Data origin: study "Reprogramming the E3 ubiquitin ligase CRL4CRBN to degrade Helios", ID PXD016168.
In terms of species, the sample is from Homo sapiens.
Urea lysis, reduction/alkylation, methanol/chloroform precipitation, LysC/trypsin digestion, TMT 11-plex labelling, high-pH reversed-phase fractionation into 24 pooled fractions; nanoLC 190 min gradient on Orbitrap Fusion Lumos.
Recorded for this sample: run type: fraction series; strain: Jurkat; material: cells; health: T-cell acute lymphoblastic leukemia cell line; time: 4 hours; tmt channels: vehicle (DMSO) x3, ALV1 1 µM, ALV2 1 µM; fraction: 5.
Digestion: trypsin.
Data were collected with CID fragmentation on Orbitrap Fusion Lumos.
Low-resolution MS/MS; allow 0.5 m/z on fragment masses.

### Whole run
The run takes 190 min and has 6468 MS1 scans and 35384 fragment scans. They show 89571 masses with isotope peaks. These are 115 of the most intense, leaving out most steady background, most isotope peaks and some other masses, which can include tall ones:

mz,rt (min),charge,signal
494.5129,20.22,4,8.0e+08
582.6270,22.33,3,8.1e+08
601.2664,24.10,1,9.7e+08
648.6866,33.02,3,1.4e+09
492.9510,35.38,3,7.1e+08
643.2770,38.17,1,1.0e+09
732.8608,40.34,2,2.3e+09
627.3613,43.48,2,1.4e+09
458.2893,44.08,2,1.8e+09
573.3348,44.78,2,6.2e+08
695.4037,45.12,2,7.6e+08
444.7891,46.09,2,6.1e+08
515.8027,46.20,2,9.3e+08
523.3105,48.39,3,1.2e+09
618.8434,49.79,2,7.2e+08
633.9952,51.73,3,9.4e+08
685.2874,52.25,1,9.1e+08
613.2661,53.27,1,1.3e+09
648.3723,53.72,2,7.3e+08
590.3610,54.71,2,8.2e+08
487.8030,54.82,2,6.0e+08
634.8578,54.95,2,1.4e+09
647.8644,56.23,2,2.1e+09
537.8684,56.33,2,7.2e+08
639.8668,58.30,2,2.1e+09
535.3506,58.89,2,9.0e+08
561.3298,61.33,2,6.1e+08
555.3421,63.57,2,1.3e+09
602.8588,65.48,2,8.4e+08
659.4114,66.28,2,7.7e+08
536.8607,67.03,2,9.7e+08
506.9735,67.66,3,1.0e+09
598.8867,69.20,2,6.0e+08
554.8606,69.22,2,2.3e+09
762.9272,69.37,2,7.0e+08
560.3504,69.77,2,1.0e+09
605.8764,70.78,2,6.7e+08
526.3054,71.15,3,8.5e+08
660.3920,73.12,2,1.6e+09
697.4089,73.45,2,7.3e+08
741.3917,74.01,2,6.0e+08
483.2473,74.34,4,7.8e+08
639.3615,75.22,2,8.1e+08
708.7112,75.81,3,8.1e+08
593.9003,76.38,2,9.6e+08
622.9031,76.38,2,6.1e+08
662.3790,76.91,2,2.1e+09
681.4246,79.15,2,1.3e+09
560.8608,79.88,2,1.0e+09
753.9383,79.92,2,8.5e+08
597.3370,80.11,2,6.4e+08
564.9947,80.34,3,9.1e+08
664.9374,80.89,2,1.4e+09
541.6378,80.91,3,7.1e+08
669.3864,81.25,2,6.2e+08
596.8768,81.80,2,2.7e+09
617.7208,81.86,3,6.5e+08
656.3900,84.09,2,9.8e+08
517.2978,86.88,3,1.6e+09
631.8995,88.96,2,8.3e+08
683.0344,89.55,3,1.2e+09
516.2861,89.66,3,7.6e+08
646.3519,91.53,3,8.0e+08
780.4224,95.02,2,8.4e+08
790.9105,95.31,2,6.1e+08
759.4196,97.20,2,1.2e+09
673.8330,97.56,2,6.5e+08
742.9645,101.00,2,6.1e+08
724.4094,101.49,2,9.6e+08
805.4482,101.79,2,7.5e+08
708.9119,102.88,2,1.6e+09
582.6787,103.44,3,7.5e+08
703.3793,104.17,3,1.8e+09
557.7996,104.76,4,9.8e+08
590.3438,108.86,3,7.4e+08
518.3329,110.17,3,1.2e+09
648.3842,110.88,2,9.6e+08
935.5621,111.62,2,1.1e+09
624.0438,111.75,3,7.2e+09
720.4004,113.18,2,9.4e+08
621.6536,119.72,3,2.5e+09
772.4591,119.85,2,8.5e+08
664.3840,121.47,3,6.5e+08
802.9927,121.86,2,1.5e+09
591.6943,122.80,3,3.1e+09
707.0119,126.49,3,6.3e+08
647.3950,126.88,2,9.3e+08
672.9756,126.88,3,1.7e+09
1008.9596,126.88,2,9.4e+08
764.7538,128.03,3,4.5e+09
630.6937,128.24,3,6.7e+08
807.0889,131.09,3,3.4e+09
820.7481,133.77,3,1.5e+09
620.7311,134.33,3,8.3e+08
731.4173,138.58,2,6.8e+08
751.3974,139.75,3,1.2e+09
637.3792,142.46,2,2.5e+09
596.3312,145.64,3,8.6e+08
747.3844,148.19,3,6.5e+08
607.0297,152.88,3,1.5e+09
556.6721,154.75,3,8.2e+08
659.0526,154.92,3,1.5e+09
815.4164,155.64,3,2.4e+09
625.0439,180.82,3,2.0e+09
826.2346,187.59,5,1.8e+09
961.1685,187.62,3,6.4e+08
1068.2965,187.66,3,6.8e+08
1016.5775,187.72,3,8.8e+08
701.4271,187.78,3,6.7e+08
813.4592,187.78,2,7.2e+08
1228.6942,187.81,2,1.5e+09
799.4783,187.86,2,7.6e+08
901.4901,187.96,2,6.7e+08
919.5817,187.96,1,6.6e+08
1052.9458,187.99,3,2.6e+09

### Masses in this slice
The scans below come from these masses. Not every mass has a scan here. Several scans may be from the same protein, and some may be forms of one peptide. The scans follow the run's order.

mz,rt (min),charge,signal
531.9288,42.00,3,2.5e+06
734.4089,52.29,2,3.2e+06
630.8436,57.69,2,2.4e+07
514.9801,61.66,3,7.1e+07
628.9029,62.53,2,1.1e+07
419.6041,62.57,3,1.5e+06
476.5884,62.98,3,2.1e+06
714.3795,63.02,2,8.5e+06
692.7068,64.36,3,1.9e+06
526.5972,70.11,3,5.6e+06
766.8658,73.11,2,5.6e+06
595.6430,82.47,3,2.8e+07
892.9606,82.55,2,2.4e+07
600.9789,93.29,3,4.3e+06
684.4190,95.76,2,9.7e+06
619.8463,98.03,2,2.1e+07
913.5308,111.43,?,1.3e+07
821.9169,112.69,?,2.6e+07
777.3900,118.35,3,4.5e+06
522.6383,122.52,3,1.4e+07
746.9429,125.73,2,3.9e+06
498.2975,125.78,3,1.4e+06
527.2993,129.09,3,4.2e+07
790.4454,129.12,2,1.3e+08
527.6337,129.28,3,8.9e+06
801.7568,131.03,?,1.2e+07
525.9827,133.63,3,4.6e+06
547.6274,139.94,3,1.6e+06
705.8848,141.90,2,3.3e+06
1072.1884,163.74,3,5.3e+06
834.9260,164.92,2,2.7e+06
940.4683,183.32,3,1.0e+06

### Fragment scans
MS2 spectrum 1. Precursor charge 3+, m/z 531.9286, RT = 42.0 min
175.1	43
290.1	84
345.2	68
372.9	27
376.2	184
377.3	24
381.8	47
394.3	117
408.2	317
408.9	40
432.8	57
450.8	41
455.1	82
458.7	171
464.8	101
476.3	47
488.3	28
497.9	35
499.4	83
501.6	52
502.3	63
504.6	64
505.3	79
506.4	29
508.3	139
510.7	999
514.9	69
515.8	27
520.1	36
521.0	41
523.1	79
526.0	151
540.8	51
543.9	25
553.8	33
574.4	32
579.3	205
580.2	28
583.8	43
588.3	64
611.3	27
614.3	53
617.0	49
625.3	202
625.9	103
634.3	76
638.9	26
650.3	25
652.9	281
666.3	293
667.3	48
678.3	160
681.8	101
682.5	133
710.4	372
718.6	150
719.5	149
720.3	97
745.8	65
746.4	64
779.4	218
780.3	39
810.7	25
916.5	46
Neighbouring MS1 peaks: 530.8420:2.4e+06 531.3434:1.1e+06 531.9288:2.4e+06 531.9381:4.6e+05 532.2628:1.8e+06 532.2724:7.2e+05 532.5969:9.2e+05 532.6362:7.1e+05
Peptide: (+229.16)-N(+0.98)M(+15.99)SVHLSPC(+57.02)FR
Probability: 0.99
Alternative assignments: n/a
Peaks accounted for:
| m/z | ion |
|---|---|
| 175.1 | y1 |
| 666.3 | y5 |
| 779.4 | y6 |
| 916.5 | y7 |
| 458.7 | y7++ |
| 625.3 | y10++ |
| 345.2 | b1 |
| 678.3 | b4 |
| 408.2 | b5++ |
| 464.8 | b6++ |
| 710.4 | b10++ |
| 290.1 | y4++ or b3++ |
| 499.4 | b7-H2O++ or y8-H2O++ |
| 508.3 | y8++ or b7++ |
| 579.3 | y4 or b3 |
| 526.0 | precursor-H2O+++ |
| 667.3 | y5 isotope |
| 780.3 | y6 isotope |

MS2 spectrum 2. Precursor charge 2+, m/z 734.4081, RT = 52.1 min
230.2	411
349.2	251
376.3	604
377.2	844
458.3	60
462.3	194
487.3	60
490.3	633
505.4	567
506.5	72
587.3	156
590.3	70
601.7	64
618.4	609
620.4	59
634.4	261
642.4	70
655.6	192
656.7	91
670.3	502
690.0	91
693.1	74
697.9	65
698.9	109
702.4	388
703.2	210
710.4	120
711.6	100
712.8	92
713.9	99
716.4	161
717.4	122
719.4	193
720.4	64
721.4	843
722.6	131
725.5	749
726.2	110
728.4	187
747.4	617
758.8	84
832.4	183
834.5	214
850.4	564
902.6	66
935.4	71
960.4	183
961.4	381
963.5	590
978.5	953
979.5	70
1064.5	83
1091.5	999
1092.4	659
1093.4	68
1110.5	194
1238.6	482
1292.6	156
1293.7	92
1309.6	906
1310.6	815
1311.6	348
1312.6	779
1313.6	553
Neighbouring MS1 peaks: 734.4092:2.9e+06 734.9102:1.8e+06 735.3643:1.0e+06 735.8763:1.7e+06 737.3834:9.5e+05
Peptide: (+229.16)-FIQESEEK(+229.16)
Probability: 0.99
Alternative assignments: n/a
Peaks accounted for:
| m/z | ion |
|---|---|
| 376.3 | y1 |
| 505.4 | y2 |
| 634.4 | y3 |
| 721.4 | y4 |
| 850.4 | y5 |
| 978.5 | y6 |
| 1091.5 | y7 |
| 377.2 | b1 |
| 490.3 | b2 |
| 618.4 | b3 |
| 747.4 | b4 |
| 834.5 | b5 |
| 963.5 | b6 |
| 487.3 | y2-H2O |
| 832.4 | y5-H2O |
| 960.4 | y6-H2O |
| 349.2 | a1 |
| 462.3 | a2 |
| 590.3 | a3 |
| 719.4 | a4 |
| 935.4 | a6 |
| 725.5 | precursor-H2O++ |
| 726.2 | precursor-NH3++ |
| 506.5 | y2 isotope |
| 722.6 | y4 isotope |
| 979.5 | y6 isotope |

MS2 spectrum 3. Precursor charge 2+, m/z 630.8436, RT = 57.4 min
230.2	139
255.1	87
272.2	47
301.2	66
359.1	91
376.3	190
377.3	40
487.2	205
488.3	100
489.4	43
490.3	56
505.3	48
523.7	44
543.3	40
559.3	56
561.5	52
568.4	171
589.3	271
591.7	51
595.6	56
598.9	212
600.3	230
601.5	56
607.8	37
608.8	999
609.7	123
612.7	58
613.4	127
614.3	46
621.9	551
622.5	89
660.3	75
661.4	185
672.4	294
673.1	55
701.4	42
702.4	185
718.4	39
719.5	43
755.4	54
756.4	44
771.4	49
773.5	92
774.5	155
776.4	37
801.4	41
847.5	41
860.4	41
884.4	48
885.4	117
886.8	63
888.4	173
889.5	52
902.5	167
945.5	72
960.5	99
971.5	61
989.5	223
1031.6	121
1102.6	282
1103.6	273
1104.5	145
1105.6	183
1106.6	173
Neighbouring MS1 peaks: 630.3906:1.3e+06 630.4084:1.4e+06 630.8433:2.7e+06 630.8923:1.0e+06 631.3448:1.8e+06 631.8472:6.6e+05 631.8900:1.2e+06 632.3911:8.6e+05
Peptide: (+229.16)-ETEIWTPR
Probability: 0.98
Alternative assignments: n/a
Peaks accounted for:
| m/z | ion |
|---|---|
| 272.2 | y2 |
| 559.3 | y4 |
| 672.4 | y5 |
| 801.4 | y6 |
| 902.5 | y7 |
| 359.1 | b1 |
| 589.3 | b3 |
| 702.4 | b4 |
| 888.4 | b5 |
| 989.5 | b6 |
| 255.1 | y2-NH3 |
| 884.4 | y7-H2O |
| 885.4 | y7-NH3 |
| 971.5 | b6-H2O |
| 621.9 | precursor-H2O++ |
| 889.5 | b5 isotope |

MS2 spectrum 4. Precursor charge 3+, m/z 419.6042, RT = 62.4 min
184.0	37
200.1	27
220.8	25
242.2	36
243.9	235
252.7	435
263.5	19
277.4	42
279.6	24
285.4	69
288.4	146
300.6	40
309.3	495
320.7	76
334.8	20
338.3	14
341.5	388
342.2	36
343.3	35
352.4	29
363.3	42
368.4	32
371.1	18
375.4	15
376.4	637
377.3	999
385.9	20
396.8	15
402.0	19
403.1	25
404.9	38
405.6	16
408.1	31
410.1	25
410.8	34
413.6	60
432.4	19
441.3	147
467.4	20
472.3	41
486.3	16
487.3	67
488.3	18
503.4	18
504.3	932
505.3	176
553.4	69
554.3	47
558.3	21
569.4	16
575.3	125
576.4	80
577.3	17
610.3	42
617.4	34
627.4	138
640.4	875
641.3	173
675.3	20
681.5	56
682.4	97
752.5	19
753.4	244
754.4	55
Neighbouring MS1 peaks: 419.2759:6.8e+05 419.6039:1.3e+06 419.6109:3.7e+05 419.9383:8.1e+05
Peptide: (+229.16)-LEPAIQK(+229.16)
Probability: 0.99
Alternative assignments: n/a
Peaks accounted for:
| m/z | ion |
|---|---|
| 376.4 | y1 |
| 504.3 | y2 |
| 252.7 | y2++ |
| 617.4 | y3 |
| 309.3 | y3++ |
| 472.3 | b2 |
| 640.4 | b4 |
| 753.4 | b5 |
| 377.3 | b5++ |
| 441.3 | b6++ |
| 487.3 | y2-NH3 |
| 488.3 | y2-NH3 isotope |
| 505.3 | y2 isotope |
| 641.3 | b4 isotope |
| 754.4 | b5 isotope |

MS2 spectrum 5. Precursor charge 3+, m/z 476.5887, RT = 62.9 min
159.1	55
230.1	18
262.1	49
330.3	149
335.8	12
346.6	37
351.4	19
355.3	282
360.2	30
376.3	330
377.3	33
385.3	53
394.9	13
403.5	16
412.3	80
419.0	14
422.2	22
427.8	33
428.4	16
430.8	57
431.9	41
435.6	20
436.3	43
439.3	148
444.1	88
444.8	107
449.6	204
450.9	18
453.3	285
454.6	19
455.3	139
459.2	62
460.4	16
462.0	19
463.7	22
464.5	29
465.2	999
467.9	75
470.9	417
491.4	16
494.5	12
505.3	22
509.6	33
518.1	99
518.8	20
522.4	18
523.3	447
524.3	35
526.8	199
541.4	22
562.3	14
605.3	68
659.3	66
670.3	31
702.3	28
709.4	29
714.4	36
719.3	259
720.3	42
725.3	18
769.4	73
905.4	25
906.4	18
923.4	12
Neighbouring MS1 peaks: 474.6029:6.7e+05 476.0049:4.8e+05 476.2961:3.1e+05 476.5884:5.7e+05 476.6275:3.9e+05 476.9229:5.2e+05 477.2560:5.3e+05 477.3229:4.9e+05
Peptide: (+229.16)-NFNNWM(+15.99)K(+229.16)
Probability: 0.99
Alternative assignments: n/a
Peaks accounted for:
| m/z | ion |
|---|---|
| 376.3 | y1 |
| 523.3 | y2 |
| 262.1 | y2++ |
| 709.4 | y3 |
| 355.3 | y3++ |
| 412.3 | y4++ |
| 605.3 | b3 |
| 719.3 | b4 |
| 360.2 | b4++ |
| 905.4 | b5 |
| 453.3 | b5++ |
| 526.8 | b6++ |
| 505.3 | y2-H2O |
| 444.1 | b5-H2O++ |
| 470.9 | precursor-H2O+++ |
| 159.1 | immonium W |
| 377.3 | y1 isotope |
| 524.3 | y2 isotope |
| 720.3 | b4 isotope |
| 906.4 | b5 isotope |

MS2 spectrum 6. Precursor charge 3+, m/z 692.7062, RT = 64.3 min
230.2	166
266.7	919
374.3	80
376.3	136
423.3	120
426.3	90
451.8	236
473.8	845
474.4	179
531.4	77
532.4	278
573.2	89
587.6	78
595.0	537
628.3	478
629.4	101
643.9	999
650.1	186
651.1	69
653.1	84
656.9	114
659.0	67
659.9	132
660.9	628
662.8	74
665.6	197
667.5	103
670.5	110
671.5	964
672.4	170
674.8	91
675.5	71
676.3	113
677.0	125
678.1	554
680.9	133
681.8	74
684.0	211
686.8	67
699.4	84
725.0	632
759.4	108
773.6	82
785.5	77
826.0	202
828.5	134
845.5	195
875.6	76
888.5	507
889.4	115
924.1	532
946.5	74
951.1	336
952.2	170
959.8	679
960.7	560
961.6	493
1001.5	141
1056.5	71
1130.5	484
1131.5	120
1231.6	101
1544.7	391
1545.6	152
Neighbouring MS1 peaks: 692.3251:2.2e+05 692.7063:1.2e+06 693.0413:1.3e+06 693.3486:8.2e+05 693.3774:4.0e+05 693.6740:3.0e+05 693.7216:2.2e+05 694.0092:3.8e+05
Peptide: (+229.16)-PVSDMELETPTDK(+229.16)R
Probability: 0.99
Alternative assignments: n/a
Peaks accounted for:
| m/z | ion |
|---|---|
| 532.4 | y2 |
| 266.7 | y2++ |
| 845.5 | y5 |
| 423.3 | y5++ |
| 946.5 | y6 |
| 473.8 | y6++ |
| 595.0 | y8++ |
| 725.0 | y10++ |
| 826.0 | y12++ |
| 875.6 | y13++ |
| 426.3 | b2 |
| 628.3 | b4 |
| 759.4 | b5 |
| 888.5 | b6 |
| 1001.5 | b7 |
| 1130.5 | b8 |
| 1231.6 | b9 |
| 1544.7 | b12 |
| 828.5 | y5-NH3 |
| 686.8 | precursor-H2O+++ |
| 889.4 | b6 isotope |
| 1131.5 | b8 isotope |
| 1545.6 | b12 isotope |

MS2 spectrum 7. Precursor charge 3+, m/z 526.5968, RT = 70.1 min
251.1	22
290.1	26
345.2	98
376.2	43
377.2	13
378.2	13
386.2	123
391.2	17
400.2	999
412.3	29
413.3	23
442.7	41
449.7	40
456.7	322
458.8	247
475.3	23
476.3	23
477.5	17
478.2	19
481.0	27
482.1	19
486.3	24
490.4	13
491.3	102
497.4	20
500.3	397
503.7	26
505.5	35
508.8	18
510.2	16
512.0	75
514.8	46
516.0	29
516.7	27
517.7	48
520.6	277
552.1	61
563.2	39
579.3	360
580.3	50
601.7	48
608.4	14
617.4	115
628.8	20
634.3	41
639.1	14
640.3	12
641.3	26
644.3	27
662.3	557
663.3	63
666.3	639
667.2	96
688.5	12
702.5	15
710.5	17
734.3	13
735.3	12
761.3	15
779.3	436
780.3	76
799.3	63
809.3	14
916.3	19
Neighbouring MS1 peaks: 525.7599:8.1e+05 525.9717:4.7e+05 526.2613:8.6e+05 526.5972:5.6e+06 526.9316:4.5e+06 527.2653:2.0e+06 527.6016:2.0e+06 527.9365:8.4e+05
Compared with scan 1, the neutral mass is about 16.00 Da lighter. The peaks in common include scan 1's b1, y5, y6 and y7++. Shifted by that mass, divided by the ion's charge: scan 1's b4 to 662.3, b5++ to 400.2, b6++ to 456.7, y10++ to 617.4.
Peptide: (+229.16)-N(+0.98)MSVHLSPC(+57.02)FR
Probability: 0.99
Alternative assignments: n/a
Peaks accounted for:
| m/z | ion |
|---|---|
| 579.3 | y4 |
| 290.1 | y4++ |
| 666.3 | y5 |
| 779.3 | y6 |
| 458.8 | y7++ |
| 617.4 | y10++ |
| 345.2 | b1 |
| 476.3 | b2 |
| 563.2 | b3 |
| 662.3 | b4 |
| 799.3 | b5 |
| 400.2 | b5++ |
| 456.7 | b6++ |
| 500.3 | b7++ |
| 644.3 | b4-H2O |
| 491.3 | b7-H2O++ |
| 634.3 | a4 |
| 520.6 | precursor-H2O+++ |
| 580.3 | y4 isotope |
| 663.3 | b4 isotope |
| 667.2 | y5 isotope |
| 780.3 | y6 isotope |

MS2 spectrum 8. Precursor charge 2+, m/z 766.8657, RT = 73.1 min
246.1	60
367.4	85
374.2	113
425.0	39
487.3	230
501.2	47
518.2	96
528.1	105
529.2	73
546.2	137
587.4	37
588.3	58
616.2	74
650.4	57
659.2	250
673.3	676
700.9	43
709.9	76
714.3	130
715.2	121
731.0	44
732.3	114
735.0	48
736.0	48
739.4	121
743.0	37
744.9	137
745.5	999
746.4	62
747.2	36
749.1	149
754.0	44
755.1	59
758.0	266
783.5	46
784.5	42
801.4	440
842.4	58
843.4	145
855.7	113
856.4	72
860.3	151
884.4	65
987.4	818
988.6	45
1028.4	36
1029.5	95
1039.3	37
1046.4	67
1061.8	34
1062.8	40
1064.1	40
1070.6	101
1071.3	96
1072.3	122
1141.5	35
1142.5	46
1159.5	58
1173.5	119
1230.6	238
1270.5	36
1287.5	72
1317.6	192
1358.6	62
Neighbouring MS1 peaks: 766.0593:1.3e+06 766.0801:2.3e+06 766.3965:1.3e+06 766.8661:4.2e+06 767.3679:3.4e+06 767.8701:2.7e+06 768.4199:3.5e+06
Peptide: unknown

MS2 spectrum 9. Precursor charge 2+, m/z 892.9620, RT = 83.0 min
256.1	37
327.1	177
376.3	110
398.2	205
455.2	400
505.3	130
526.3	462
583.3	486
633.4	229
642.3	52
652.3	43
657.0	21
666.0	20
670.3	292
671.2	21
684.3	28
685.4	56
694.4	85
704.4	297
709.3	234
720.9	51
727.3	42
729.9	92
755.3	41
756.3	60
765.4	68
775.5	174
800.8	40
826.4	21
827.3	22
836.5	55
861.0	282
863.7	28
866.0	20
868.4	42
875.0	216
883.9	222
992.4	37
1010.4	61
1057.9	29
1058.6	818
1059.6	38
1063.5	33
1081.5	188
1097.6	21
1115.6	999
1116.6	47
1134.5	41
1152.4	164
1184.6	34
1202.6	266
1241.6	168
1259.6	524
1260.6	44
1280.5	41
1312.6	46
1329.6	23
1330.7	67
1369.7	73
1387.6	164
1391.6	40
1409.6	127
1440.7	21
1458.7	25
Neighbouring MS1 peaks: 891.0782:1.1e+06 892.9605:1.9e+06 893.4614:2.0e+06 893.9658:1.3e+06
Peptide: (+42.01)-AAAAAGAGSGPWAAQEK(+229.16)
Probability: 0.99
Alternative assignments: n/a
Peaks accounted for:
| m/z | ion |
|---|---|
| 376.3 | y1 |
| 505.3 | y2 |
| 633.4 | y3 |
| 704.4 | y4 |
| 775.5 | y5 |
| 1058.6 | y7 |
| 1115.6 | y8 |
| 1202.6 | y9 |
| 1259.6 | y10 |
| 1330.7 | y11 |
| 1387.6 | y12 |
| 694.4 | y12++ |
| 1458.7 | y13 |
| 729.9 | y13++ |
| 765.4 | y14++ |
| 800.8 | y15++ |
| 836.5 | y16++ |
| 256.1 | b3 |
| 327.1 | b4 |
| 398.2 | b5 |
| 455.2 | b6 |
| 526.3 | b7 |
| 583.3 | b8 |
| 670.3 | b9 |
| 727.3 | b10 |
| 1010.4 | b12 |
| 1081.5 | b13 |
| 1152.4 | b14 |
| 1280.5 | b15 |
| 1409.6 | b16 |
| 1097.6 | y8-H2O |
| 1184.6 | y9-H2O |
| 1241.6 | y10-H2O |
| 1312.6 | y11-H2O |
| 1369.7 | y12-H2O |
| 685.4 | y12-H2O++ |
| 1440.7 | y13-H2O |
| 720.9 | y13-H2O++ |
| 756.3 | y14-H2O++ |
| 652.3 | b9-H2O |
| 709.3 | b10-H2O |
| 992.4 | b12-H2O |
| 1063.5 | b13-H2O |
| 1134.5 | b14-H2O |
| 1391.6 | b16-H2O |
| 642.3 | a9 |
| 883.9 | precursor-H2O++ |
| 671.2 | b9 isotope |
| 1059.6 | y7 isotope |
| 1116.6 | y8 isotope |
| 1260.6 | y10 isotope |

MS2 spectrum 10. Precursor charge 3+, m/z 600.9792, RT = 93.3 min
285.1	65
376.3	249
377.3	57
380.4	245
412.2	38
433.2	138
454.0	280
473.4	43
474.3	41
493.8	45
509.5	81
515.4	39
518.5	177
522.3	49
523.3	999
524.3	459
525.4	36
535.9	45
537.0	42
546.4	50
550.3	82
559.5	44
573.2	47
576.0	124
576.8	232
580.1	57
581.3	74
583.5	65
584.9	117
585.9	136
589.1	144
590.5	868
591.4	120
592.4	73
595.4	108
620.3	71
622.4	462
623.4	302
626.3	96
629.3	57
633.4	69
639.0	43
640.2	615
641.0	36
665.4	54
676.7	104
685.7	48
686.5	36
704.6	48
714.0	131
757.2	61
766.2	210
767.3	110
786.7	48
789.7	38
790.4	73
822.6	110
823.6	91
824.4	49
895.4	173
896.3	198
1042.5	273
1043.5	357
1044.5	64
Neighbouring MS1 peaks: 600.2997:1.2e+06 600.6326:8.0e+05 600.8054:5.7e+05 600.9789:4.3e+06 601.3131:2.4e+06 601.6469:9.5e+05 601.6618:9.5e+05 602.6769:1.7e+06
Peptide: (+229.16)-YEEDEFHVFK(+229.16)
Probability: 0.99
Alternative assignments: n/a
Peaks accounted for:
| m/z | ion |
|---|---|
| 376.3 | y1 |
| 523.3 | y2 |
| 622.4 | y3 |
| 380.4 | y4++ |
| 454.0 | y5++ |
| 518.5 | y6++ |
| 576.0 | y7++ |
| 522.3 | b2 |
| 766.2 | b4 |
| 895.4 | b5 |
| 1042.5 | b6 |
| 590.5 | b7++ |
| 509.5 | y6-H2O++ |
| 640.2 | b8++ or y8++ |
| 377.3 | y1 isotope |
| 524.3 | y2 isotope |
| 767.3 | b4 isotope |

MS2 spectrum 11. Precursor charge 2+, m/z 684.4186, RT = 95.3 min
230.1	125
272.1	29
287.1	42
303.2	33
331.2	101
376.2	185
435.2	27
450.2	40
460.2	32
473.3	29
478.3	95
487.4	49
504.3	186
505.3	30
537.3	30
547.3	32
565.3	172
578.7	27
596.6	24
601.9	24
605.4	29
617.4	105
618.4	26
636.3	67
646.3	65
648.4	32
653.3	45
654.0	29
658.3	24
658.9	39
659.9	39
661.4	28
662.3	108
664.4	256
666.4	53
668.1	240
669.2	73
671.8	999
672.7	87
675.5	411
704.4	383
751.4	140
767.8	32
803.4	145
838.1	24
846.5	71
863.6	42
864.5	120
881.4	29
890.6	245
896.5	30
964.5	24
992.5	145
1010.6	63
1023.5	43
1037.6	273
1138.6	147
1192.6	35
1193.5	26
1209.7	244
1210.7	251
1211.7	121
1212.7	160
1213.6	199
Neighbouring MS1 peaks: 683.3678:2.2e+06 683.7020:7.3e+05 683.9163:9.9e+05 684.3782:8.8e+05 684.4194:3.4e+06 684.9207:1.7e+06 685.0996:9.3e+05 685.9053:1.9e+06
Peptide: (+229.16)-TFSVSLQK(+229.16)
Probability: 0.99
Alternative assignments: n/a
Peaks accounted for:
| m/z | ion |
|---|---|
| 376.2 | y1 |
| 504.3 | y2 |
| 617.4 | y3 |
| 704.4 | y4 |
| 803.4 | y5 |
| 890.6 | y6 |
| 1037.6 | y7 |
| 331.2 | b1 |
| 478.3 | b2 |
| 565.3 | b3 |
| 664.4 | b4 |
| 751.4 | b5 |
| 864.5 | b6 |
| 992.5 | b7 |
| 487.4 | y2-NH3 |
| 460.2 | b2-H2O |
| 547.3 | b3-H2O |
| 646.3 | b4-H2O |
| 846.5 | b6-H2O |
| 303.2 | a1 |
| 450.2 | a2 |
| 537.3 | a3 |
| 636.3 | a4 |
| 964.5 | a7 |
| 675.5 | precursor-H2O++ |
| 505.3 | y2 isotope |
| 618.4 | y3 isotope |

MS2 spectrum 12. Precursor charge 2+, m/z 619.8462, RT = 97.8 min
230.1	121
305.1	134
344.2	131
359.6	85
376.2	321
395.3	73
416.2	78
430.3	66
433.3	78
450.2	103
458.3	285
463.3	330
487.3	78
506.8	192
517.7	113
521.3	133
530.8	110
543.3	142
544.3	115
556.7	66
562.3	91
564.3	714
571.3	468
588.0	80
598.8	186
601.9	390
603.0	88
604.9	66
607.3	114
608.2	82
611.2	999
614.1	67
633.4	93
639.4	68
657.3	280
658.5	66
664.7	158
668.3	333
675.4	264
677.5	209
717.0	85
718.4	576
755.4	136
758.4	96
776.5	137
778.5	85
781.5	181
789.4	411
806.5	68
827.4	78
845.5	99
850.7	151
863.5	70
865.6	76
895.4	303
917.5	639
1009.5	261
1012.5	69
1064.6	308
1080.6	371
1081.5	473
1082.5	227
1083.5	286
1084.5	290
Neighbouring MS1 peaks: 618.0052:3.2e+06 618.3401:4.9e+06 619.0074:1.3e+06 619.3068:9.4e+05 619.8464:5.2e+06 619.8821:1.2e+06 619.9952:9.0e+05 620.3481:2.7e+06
Peptide: (+229.16)-NNIFAQFR
Probability: 0.99
Alternative assignments: n/a
Peaks accounted for:
| m/z | ion |
|---|---|
| 450.2 | y3 |
| 521.3 | y4 |
| 668.3 | y5 |
| 781.5 | y6 |
| 895.4 | y7 |
| 344.2 | b1 |
| 458.3 | b2 |
| 571.3 | b3 |
| 718.4 | b4 |
| 789.4 | b5 |
| 917.5 | b6 |
| 1064.6 | b7 |
| 305.1 | y2-NH3 |
| 433.3 | y3-NH3 |
| 430.3 | a2 |
| 543.3 | a3 |
| 611.2 | precursor-H2O++ |

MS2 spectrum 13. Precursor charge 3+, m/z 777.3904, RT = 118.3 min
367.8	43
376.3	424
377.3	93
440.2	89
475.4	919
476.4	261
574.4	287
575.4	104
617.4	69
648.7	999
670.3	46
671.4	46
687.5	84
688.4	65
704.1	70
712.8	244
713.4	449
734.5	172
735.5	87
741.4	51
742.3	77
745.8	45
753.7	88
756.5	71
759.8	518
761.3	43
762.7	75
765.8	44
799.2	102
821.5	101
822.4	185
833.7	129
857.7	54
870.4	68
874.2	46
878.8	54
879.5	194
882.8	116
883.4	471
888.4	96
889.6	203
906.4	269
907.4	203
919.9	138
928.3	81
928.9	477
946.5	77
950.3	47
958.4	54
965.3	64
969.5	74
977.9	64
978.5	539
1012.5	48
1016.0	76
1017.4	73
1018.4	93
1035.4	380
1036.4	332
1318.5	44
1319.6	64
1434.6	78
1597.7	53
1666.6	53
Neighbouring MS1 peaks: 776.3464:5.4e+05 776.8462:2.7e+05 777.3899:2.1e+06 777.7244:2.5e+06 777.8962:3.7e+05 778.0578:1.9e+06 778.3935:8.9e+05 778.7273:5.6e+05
Peptide: NSVTGGTAAFEPSVDYC(+57.02)VVK(+229.16)
Probability: 0.99
Alternative assignments: n/a
Peaks accounted for:
| m/z | ion |
|---|---|
| 376.3 | y1 |
| 475.4 | y2 |
| 574.4 | y3 |
| 734.5 | y4 |
| 367.8 | y4++ |
| 1012.5 | y6 |
| 648.7 | y9++ |
| 712.8 | y10++ |
| 822.4 | y12++ |
| 857.7 | y13++ |
| 1016.0 | y17++ |
| 617.4 | b7 |
| 688.4 | b8 |
| 906.4 | b10 |
| 1035.4 | b11 |
| 1318.5 | b14 |
| 799.2 | b16++ |
| 977.9 | b19++ |
| 670.3 | b8-H2O |
| 741.4 | b9-H2O |
| 742.3 | b9-NH3 |
| 888.4 | b10-H2O |
| 1017.4 | b11-H2O |
| 919.9 | b18-H2O++ or b18-NH3++ |
| 928.3 | b18++ or y15-NH3++ |
| 377.3 | y1 isotope |
| 476.4 | y2 isotope |
| 575.4 | y3 isotope |
| 735.5 | y4 isotope |

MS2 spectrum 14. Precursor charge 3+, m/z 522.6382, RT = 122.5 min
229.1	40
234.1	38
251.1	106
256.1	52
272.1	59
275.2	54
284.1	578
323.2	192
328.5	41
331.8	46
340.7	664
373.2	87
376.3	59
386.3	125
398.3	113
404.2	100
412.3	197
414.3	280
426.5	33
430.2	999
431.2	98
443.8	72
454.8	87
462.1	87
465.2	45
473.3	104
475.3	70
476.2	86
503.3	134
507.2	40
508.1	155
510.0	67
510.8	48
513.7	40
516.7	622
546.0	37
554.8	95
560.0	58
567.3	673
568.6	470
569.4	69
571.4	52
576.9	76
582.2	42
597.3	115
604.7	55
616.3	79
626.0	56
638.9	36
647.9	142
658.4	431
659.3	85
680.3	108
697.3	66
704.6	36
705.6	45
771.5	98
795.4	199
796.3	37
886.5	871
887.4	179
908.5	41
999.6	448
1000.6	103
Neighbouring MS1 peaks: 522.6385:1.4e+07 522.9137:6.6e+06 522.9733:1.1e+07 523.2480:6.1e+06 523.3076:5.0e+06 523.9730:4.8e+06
Peptide: (+229.16)-ALPFLDLHGTPR
Probability: 0.99
Alternative assignments: n/a
Peaks accounted for:
| m/z | ion |
|---|---|
| 272.1 | y2 |
| 373.2 | y3 |
| 430.2 | y4 |
| 567.3 | y5 |
| 284.1 | y5++ |
| 680.3 | y6 |
| 340.7 | y6++ |
| 795.4 | y7 |
| 398.3 | y7++ |
| 908.5 | y8 |
| 454.8 | y8++ |
| 576.9 | y10++ |
| 414.3 | b2 |
| 658.4 | b4 |
| 771.5 | b5 |
| 886.5 | b6 |
| 443.8 | b6++ |
| 999.6 | b7 |
| 568.6 | b8++ |
| 597.3 | b9++ |
| 647.9 | b10++ |
| 412.3 | y4-H2O |
| 638.9 | b10-H2O++ |
| 386.3 | a2 |
| 516.7 | precursor-H2O+++ |
| 431.2 | y4 isotope |
| 659.3 | b4 isotope |
| 796.3 | y7 isotope |
| 887.4 | b6 isotope |
| 1000.6 | b7 isotope |

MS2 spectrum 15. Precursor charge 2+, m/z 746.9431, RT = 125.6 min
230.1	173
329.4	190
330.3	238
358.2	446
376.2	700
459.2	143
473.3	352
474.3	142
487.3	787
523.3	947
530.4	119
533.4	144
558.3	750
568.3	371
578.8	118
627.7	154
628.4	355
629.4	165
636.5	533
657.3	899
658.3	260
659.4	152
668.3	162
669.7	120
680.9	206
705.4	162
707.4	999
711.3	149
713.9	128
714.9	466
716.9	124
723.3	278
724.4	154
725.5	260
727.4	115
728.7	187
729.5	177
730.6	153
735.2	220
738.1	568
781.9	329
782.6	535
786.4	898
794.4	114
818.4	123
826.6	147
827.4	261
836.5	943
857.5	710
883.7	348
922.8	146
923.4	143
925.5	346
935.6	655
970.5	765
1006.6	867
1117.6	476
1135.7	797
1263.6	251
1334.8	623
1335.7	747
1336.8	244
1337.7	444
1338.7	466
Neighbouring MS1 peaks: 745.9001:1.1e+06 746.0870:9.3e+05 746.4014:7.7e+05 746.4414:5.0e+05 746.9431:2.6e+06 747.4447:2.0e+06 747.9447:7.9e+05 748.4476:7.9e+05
Peptide: (+229.16)-QEAVEALFK(+229.16)
Probability: 0.99
Alternative assignments: n/a
Peaks accounted for:
| m/z | ion |
|---|---|
| 376.2 | y1 |
| 523.3 | y2 |
| 636.5 | y3 |
| 707.4 | y4 |
| 836.5 | y5 |
| 935.6 | y6 |
| 1006.6 | y7 |
| 1135.7 | y8 |
| 568.3 | y8++ |
| 358.2 | b1 |
| 487.3 | b2 |
| 558.3 | b3 |
| 657.3 | b4 |
| 786.4 | b5 |
| 857.5 | b6 |
| 970.5 | b7 |
| 1117.6 | b8 |
| 818.4 | y5-H2O |
| 330.3 | a1 |
| 459.2 | a2 |
| 530.4 | a3 |
| 738.1 | precursor-H2O++ |
| 658.3 | b4 isotope |

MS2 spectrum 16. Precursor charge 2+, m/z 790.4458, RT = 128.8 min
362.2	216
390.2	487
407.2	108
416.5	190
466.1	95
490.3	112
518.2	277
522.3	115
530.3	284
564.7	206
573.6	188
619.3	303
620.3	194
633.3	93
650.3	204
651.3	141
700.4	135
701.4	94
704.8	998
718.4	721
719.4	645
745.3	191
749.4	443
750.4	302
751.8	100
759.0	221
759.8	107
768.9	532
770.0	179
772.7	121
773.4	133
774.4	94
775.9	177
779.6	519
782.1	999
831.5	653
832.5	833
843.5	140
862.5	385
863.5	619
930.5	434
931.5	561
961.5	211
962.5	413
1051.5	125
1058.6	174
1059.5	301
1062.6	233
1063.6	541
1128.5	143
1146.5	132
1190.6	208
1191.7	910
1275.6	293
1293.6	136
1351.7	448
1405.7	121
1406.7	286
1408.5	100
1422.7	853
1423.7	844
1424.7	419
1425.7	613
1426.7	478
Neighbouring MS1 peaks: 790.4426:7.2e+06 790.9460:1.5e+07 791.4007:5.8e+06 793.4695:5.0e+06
Peptide: (+229.16)-C(+57.02)QTVIVQSFLR
Probability: 0.99
Alternative assignments: n/a
Peaks accounted for:
| m/z | ion |
|---|---|
| 522.3 | y4 |
| 650.3 | y5 |
| 749.4 | y6 |
| 862.5 | y7 |
| 961.5 | y8 |
| 1062.6 | y9 |
| 1190.6 | y10 |
| 390.2 | b1 |
| 518.2 | b2 |
| 619.3 | b3 |
| 718.4 | b4 |
| 831.5 | b5 |
| 930.5 | b6 |
| 1058.6 | b7 |
| 1405.7 | b10 |
| 633.3 | y5-NH3 |
| 700.4 | b4-H2O |
| 1128.5 | b8-NH3 |
| 1275.6 | b9-NH3 |
| 362.2 | a1 |
| 490.3 | a2 |

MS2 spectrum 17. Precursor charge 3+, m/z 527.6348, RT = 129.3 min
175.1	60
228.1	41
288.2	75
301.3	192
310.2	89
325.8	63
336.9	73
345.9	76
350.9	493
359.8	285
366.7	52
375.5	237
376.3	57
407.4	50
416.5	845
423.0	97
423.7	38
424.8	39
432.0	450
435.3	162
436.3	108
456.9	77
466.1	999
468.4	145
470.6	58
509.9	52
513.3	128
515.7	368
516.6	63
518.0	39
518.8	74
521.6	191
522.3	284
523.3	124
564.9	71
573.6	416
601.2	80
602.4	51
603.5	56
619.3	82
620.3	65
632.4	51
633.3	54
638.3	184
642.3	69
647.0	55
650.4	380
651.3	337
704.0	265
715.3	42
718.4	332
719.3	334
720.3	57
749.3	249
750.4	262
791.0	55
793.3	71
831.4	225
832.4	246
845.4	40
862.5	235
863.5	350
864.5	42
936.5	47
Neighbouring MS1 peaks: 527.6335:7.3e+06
Peptide: (+229.16)-C(+57.02)QTVIVQSFLR as its M+1 isotope
Probability: 0.99
Alternative assignments: n/a
Peaks accounted for:
| m/z | ion |
|---|---|
| 175.1 | y1 |
| 288.2 | y2 |
| 435.3 | y3 |
| 522.3 | y4 |
| 650.4 | y5 |
| 325.8 | y5++ |
| 749.3 | y6 |
| 375.5 | y6++ |
| 862.5 | y7 |
| 432.0 | y7++ |
| 619.3 | b3 |
| 310.2 | b3++ |
| 718.4 | b4 |
| 359.8 | b4++ |
| 831.4 | b5 |
| 416.5 | b5++ |
| 466.1 | b6++ |
| 573.6 | b8++ |
| 647.0 | b9++ |
| 632.4 | y5-H2O |
| 633.3 | y5-NH3 |
| 845.4 | y7-NH3 |
| 423.0 | y7-H2O++ |
| 601.2 | b3-H2O |
| 521.6 | precursor-H2O+++ |
| 523.3 | y4 isotope |

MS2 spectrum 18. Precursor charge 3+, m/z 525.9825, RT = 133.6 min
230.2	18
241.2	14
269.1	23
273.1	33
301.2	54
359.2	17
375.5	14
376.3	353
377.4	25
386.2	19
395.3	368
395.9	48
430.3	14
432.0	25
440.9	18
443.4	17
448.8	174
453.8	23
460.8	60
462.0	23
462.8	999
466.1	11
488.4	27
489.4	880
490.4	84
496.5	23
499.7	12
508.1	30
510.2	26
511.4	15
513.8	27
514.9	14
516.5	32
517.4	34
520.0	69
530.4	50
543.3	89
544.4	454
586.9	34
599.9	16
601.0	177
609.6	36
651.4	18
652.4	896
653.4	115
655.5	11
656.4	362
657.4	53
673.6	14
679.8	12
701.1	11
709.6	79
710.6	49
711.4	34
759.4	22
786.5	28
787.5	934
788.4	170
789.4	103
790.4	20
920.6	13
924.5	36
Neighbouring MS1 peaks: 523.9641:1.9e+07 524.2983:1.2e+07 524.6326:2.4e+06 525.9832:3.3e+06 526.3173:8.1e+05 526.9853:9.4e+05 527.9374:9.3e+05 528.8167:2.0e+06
Peptide: (+229.16)-EALLMHYLK(+229.16)
Probability: 0.99
Alternative assignments: n/a
Peaks accounted for:
| m/z | ion |
|---|---|
| 376.3 | y1 |
| 489.4 | y2 |
| 652.4 | y3 |
| 395.3 | y4++ |
| 920.6 | y5 |
| 460.8 | y5++ |
| 517.4 | y6++ |
| 609.6 | y8++ |
| 543.3 | b3 |
| 656.4 | b4 |
| 787.5 | b5 |
| 924.5 | b6 |
| 462.8 | b6++ |
| 544.4 | b7++ |
| 601.0 | b8++ |
| 377.4 | y1 isotope |
| 490.4 | y2 isotope |
| 653.4 | y3 isotope |
| 657.4 | b4 isotope |
| 788.4 | b5 isotope |

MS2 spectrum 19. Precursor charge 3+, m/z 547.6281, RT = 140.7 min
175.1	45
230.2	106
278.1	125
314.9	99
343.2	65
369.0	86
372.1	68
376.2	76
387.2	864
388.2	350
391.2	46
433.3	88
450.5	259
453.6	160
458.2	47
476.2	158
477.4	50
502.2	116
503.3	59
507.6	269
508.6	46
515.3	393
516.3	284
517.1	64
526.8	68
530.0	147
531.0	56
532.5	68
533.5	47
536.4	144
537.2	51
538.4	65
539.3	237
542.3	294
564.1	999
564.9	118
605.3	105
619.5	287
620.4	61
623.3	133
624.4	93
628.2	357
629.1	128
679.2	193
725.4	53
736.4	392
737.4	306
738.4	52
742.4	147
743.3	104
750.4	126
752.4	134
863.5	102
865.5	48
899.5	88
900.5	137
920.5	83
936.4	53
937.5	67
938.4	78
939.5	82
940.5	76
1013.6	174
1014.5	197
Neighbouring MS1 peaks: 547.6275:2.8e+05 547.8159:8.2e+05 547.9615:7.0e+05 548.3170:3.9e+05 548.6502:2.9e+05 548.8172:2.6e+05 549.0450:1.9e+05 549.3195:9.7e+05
Peptide: (+229.16)-VYMLYNLQPDR
Probability: 0.99
Alternative assignments: n/a
Peaks accounted for:
| m/z | ion |
|---|---|
| 175.1 | y1 |
| 387.2 | y3 |
| 515.3 | y4 |
| 314.9 | y5++ |
| 742.4 | y6 |
| 453.6 | y7++ |
| 623.3 | b3 |
| 736.4 | b4 |
| 899.5 | b5 |
| 450.5 | b5++ |
| 1013.6 | b6 |
| 507.6 | b6++ |
| 564.1 | b7++ |
| 628.2 | b8++ |
| 605.3 | b3-H2O |

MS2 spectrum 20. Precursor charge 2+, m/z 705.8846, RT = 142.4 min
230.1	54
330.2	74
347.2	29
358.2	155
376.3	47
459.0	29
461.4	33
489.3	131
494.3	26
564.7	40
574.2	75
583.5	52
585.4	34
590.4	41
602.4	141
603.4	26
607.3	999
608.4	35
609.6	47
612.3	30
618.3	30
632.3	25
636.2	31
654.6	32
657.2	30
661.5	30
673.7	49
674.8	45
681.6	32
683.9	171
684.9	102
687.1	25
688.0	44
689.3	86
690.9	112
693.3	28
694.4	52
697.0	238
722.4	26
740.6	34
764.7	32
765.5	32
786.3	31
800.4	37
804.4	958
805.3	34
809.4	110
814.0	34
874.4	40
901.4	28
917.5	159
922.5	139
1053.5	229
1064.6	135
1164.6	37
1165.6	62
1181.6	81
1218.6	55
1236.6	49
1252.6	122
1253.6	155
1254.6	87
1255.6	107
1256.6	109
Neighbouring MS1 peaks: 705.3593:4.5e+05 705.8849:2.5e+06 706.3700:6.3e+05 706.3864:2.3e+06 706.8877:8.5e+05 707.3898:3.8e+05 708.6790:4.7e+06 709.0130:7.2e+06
Peptide: (+229.16)-QMLSDLFTAR
Probability: 0.99
Alternative assignments: n/a
Peaks accounted for:
| m/z | ion |
|---|---|
| 347.2 | y3 |
| 494.3 | y4 |
| 607.3 | y5 |
| 722.4 | y6 |
| 809.4 | y7 |
| 922.5 | y8 |
| 1053.5 | y9 |
| 358.2 | b1 |
| 489.3 | b2 |
| 602.4 | b3 |
| 689.3 | b4 |
| 804.4 | b5 |
| 917.5 | b6 |
| 1064.6 | b7 |
| 1165.6 | b8 |
| 1236.6 | b9 |
| 590.4 | y5-NH3 |
| 585.4 | b3-NH3 |
| 1218.6 | b9-H2O |
| 461.4 | a2 |
| 661.5 | a4 |
| 697.0 | precursor-H2O++ |
| 603.4 | b3 isotope |
| 608.4 | y5 isotope |
| 805.3 | b5 isotope |

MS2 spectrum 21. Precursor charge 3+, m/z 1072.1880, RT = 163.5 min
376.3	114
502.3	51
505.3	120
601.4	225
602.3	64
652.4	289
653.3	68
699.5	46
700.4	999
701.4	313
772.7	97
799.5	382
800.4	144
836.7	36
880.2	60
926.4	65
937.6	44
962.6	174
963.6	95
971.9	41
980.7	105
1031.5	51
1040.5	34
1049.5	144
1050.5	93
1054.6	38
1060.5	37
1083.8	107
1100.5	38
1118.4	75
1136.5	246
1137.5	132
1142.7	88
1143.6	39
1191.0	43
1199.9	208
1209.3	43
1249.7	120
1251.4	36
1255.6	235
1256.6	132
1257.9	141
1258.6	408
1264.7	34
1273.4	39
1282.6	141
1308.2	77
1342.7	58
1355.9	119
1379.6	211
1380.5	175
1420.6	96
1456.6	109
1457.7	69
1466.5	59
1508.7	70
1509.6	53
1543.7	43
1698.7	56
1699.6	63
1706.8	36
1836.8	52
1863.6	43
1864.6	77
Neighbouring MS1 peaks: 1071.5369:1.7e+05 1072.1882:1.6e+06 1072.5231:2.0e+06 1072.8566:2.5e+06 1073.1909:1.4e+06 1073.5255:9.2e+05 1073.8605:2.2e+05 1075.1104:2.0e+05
Peptide: (+229.16)-GNTVVPESEISNSYEDQSSYFFEK(+229.16)
Probability: 0.99
Alternative assignments: n/a
Peaks accounted for:
| m/z | ion |
|---|---|
| 376.3 | y1 |
| 505.3 | y2 |
| 652.4 | y3 |
| 799.5 | y4 |
| 962.6 | y5 |
| 1049.5 | y6 |
| 1136.5 | y7 |
| 1264.7 | y8 |
| 1379.6 | y9 |
| 1508.7 | y10 |
| 980.7 | y14++ |
| 1258.6 | y19++ |
| 502.3 | b3 |
| 601.4 | b4 |
| 700.4 | b5 |
| 926.4 | b7 |
| 1142.7 | b9 |
| 1255.6 | b10 |
| 1342.7 | b11 |
| 1543.7 | b13 |
| 772.7 | b13++ |
| 1706.8 | b14 |
| 1040.5 | b17++ |
| 1083.8 | b18++ |
| 1282.6 | b21++ |
| 1355.9 | b22++ |
| 1420.6 | b23++ |
| 1456.6 | b12 or y23-NH3++ |
| 602.3 | b4 isotope |
| 653.3 | y3 isotope |
| 701.4 | b5 isotope |
| 800.4 | y4 isotope |
| 963.6 | y5 isotope |
| 1050.5 | y6 isotope |
| 1137.5 | y7 isotope |
| 1143.6 | b9 isotope |
| 1256.6 | b10 isotope |
| 1380.5 | y9 isotope |
| 1509.6 | y10 isotope |

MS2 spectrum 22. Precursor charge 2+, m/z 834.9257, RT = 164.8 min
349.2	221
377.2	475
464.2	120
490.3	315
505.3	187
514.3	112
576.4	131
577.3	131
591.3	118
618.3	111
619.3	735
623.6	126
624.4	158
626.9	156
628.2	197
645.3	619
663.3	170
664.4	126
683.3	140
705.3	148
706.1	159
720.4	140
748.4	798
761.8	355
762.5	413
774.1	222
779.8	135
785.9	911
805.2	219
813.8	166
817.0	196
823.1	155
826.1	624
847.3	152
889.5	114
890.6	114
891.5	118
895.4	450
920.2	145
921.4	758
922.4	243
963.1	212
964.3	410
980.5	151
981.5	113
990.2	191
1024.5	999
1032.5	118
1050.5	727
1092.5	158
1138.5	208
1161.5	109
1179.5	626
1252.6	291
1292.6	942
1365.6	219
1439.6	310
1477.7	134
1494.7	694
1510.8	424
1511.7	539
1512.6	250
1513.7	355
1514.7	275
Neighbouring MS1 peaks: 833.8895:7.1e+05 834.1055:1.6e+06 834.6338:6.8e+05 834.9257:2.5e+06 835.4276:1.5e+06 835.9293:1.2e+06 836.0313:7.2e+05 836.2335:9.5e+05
Peptide: (+229.16)-FLEEFENNLER
Probability: 0.99
Alternative assignments: n/a
Peaks accounted for:
| m/z | ion |
|---|---|
| 645.3 | y5 |
| 921.4 | y7 |
| 1050.5 | y8 |
| 1179.5 | y9 |
| 1292.6 | y10 |
| 377.2 | b1 |
| 490.3 | b2 |
| 619.3 | b3 |
| 748.4 | b4 |
| 895.4 | b5 |
| 1024.5 | b6 |
| 1138.5 | b7 |
| 1252.6 | b8 |
| 1365.6 | b9 |
| 1494.7 | b10 |
| 514.3 | y4-NH3 |
| 628.2 | y5-NH3 |
| 1032.5 | y8-H2O |
| 1161.5 | y9-H2O |
| 1477.7 | b10-NH3 |
| 349.2 | a1 |
| 591.3 | a3 |
| 720.4 | a4 |
| 826.1 | precursor-H2O++ |
| 922.4 | y7 isotope |

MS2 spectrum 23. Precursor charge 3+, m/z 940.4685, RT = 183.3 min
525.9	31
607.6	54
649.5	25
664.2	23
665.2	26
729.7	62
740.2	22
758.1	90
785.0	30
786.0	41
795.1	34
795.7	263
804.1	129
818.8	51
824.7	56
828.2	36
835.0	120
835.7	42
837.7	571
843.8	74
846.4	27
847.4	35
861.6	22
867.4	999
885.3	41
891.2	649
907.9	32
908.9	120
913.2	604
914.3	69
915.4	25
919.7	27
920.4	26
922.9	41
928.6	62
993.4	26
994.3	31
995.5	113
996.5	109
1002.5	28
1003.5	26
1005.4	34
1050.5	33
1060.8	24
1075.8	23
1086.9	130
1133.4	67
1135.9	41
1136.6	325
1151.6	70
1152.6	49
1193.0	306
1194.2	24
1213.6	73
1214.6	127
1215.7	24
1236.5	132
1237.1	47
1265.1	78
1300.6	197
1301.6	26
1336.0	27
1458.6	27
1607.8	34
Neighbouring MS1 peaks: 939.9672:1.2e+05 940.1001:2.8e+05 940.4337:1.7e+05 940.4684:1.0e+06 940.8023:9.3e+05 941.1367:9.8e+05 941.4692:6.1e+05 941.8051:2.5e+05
Peptide: (+229.16)-QFC(+57.02)QTVGYPC(+57.02)VVRPSYVLSGAAM
Probability: 0.99
Alternative assignments: n/a
Peaks accounted for:
| m/z | ion |
|---|---|
| 995.5 | y10 |
| 1151.6 | y11 |
| 804.1 | y15++ |
| 665.2 | b3 |
| 993.4 | b6 |
| 1050.5 | b7 |
| 1213.6 | b8 |
| 835.0 | b12++ |
| 913.2 | b13++ |
| 1086.9 | b16++ |
| 1193.0 | b18++ |
| 1236.5 | b19++ |
| 1300.6 | b21++ |
| 1152.6 | y11 isotope |

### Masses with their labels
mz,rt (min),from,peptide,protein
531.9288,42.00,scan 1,(+229.16)-N(+0.98)M(+15.99)SVHLSPC(+57.02)FR,RPS11
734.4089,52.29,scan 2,(+229.16)-FIQESEEK(+229.16),RLF
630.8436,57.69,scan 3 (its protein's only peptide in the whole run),(+229.16)-ETEIWTPR,SLAMF6 (rests on one peptide)
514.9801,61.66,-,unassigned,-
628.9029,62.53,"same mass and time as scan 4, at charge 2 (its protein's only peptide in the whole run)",(+229.16)-LEPAIQK(+229.16),STX17 (rests on one peptide)
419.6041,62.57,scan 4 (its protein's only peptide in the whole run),(+229.16)-LEPAIQK(+229.16),STX17 (rests on one peptide)
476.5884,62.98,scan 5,(+229.16)-NFNNWM(+15.99)K(+229.16),RNMT
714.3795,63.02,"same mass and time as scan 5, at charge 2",(+229.16)-NFNNWM(+15.99)K(+229.16),RNMT
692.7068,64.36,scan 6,(+229.16)-PVSDMELETPTDK(+229.16)R,CAD
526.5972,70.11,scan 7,(+229.16)-N(+0.98)MSVHLSPC(+57.02)FR,RPS11
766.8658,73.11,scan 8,unassigned,-
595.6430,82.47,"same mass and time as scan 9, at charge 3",(+42.01)-AAAAAGAGSGPWAAQEK(+229.16),CCZ1
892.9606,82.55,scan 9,(+42.01)-AAAAAGAGSGPWAAQEK(+229.16),CCZ1
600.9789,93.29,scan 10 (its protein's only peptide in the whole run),(+229.16)-YEEDEFHVFK(+229.16),TESMIN (rests on one peptide)
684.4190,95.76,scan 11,(+229.16)-TFSVSLQK(+229.16),EXOC6
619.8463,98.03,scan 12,(+229.16)-NNIFAQFR,EXOC6
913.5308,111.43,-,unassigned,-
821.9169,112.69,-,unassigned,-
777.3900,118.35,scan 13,NSVTGGTAAFEPSVDYC(+57.02)VVK(+229.16),CAD
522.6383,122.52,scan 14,(+229.16)-ALPFLDLHGTPR,NELFB
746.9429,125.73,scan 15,(+229.16)-QEAVEALFK(+229.16),DOP1B
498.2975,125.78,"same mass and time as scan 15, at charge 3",(+229.16)-QEAVEALFK(+229.16),DOP1B
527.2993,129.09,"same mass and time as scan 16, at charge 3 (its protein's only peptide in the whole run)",(+229.16)-C(+57.02)QTVIVQSFLR,PCID2 (rests on one peptide)
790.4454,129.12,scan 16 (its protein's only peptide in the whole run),(+229.16)-C(+57.02)QTVIVQSFLR,PCID2 (rests on one peptide)
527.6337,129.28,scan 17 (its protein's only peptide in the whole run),(+229.16)-C(+57.02)QTVIVQSFLR as its M+1 isotope,PCID2 (rests on one peptide)
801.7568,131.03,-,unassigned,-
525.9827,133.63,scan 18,(+229.16)-EALLMHYLK(+229.16),RLF
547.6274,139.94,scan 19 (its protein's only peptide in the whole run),(+229.16)-VYMLYNLQPDR,POLR3F (rests on one peptide)
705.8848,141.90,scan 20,(+229.16)-QMLSDLFTAR,DOP1B
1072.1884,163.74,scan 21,(+229.16)-GNTVVPESEISNSYEDQSSYFFEK(+229.16),DOP1B
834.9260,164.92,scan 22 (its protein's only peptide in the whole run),(+229.16)-FLEEFENNLER,RAPGEF2 (rests on one peptide)
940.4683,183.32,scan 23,(+229.16)-QFC(+57.02)QTVGYPC(+57.02)VVRPSYVLSGAAM,CAD

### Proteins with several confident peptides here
- Scans 2 and 18: 2 peptides of Zinc finger protein Rlf (RLF, Q13129). These scans cover residues 1142-1150 and 1776-1783 of its 1914 residues.
- Scans 6, 13 and 23: 3 peptides of Multifunctional protein CAD (CAD, P27708). These scans cover residues 720-739, 796-809 and 1076-1098 of its 2225 residues.
- Scans 11 and 12: 2 peptides of Exocyst complex component 6 (EXOC6, Q8TAG9). These scans cover residues 227-234 and 769-776 of its 804 residues.
- Scans 15, 20 and 21: 3 peptides of Protein DOP1B (DOP1B, Q9Y3R5). These scans cover residues 307-330, 694-703 and 1218-1226 of its 2298 residues.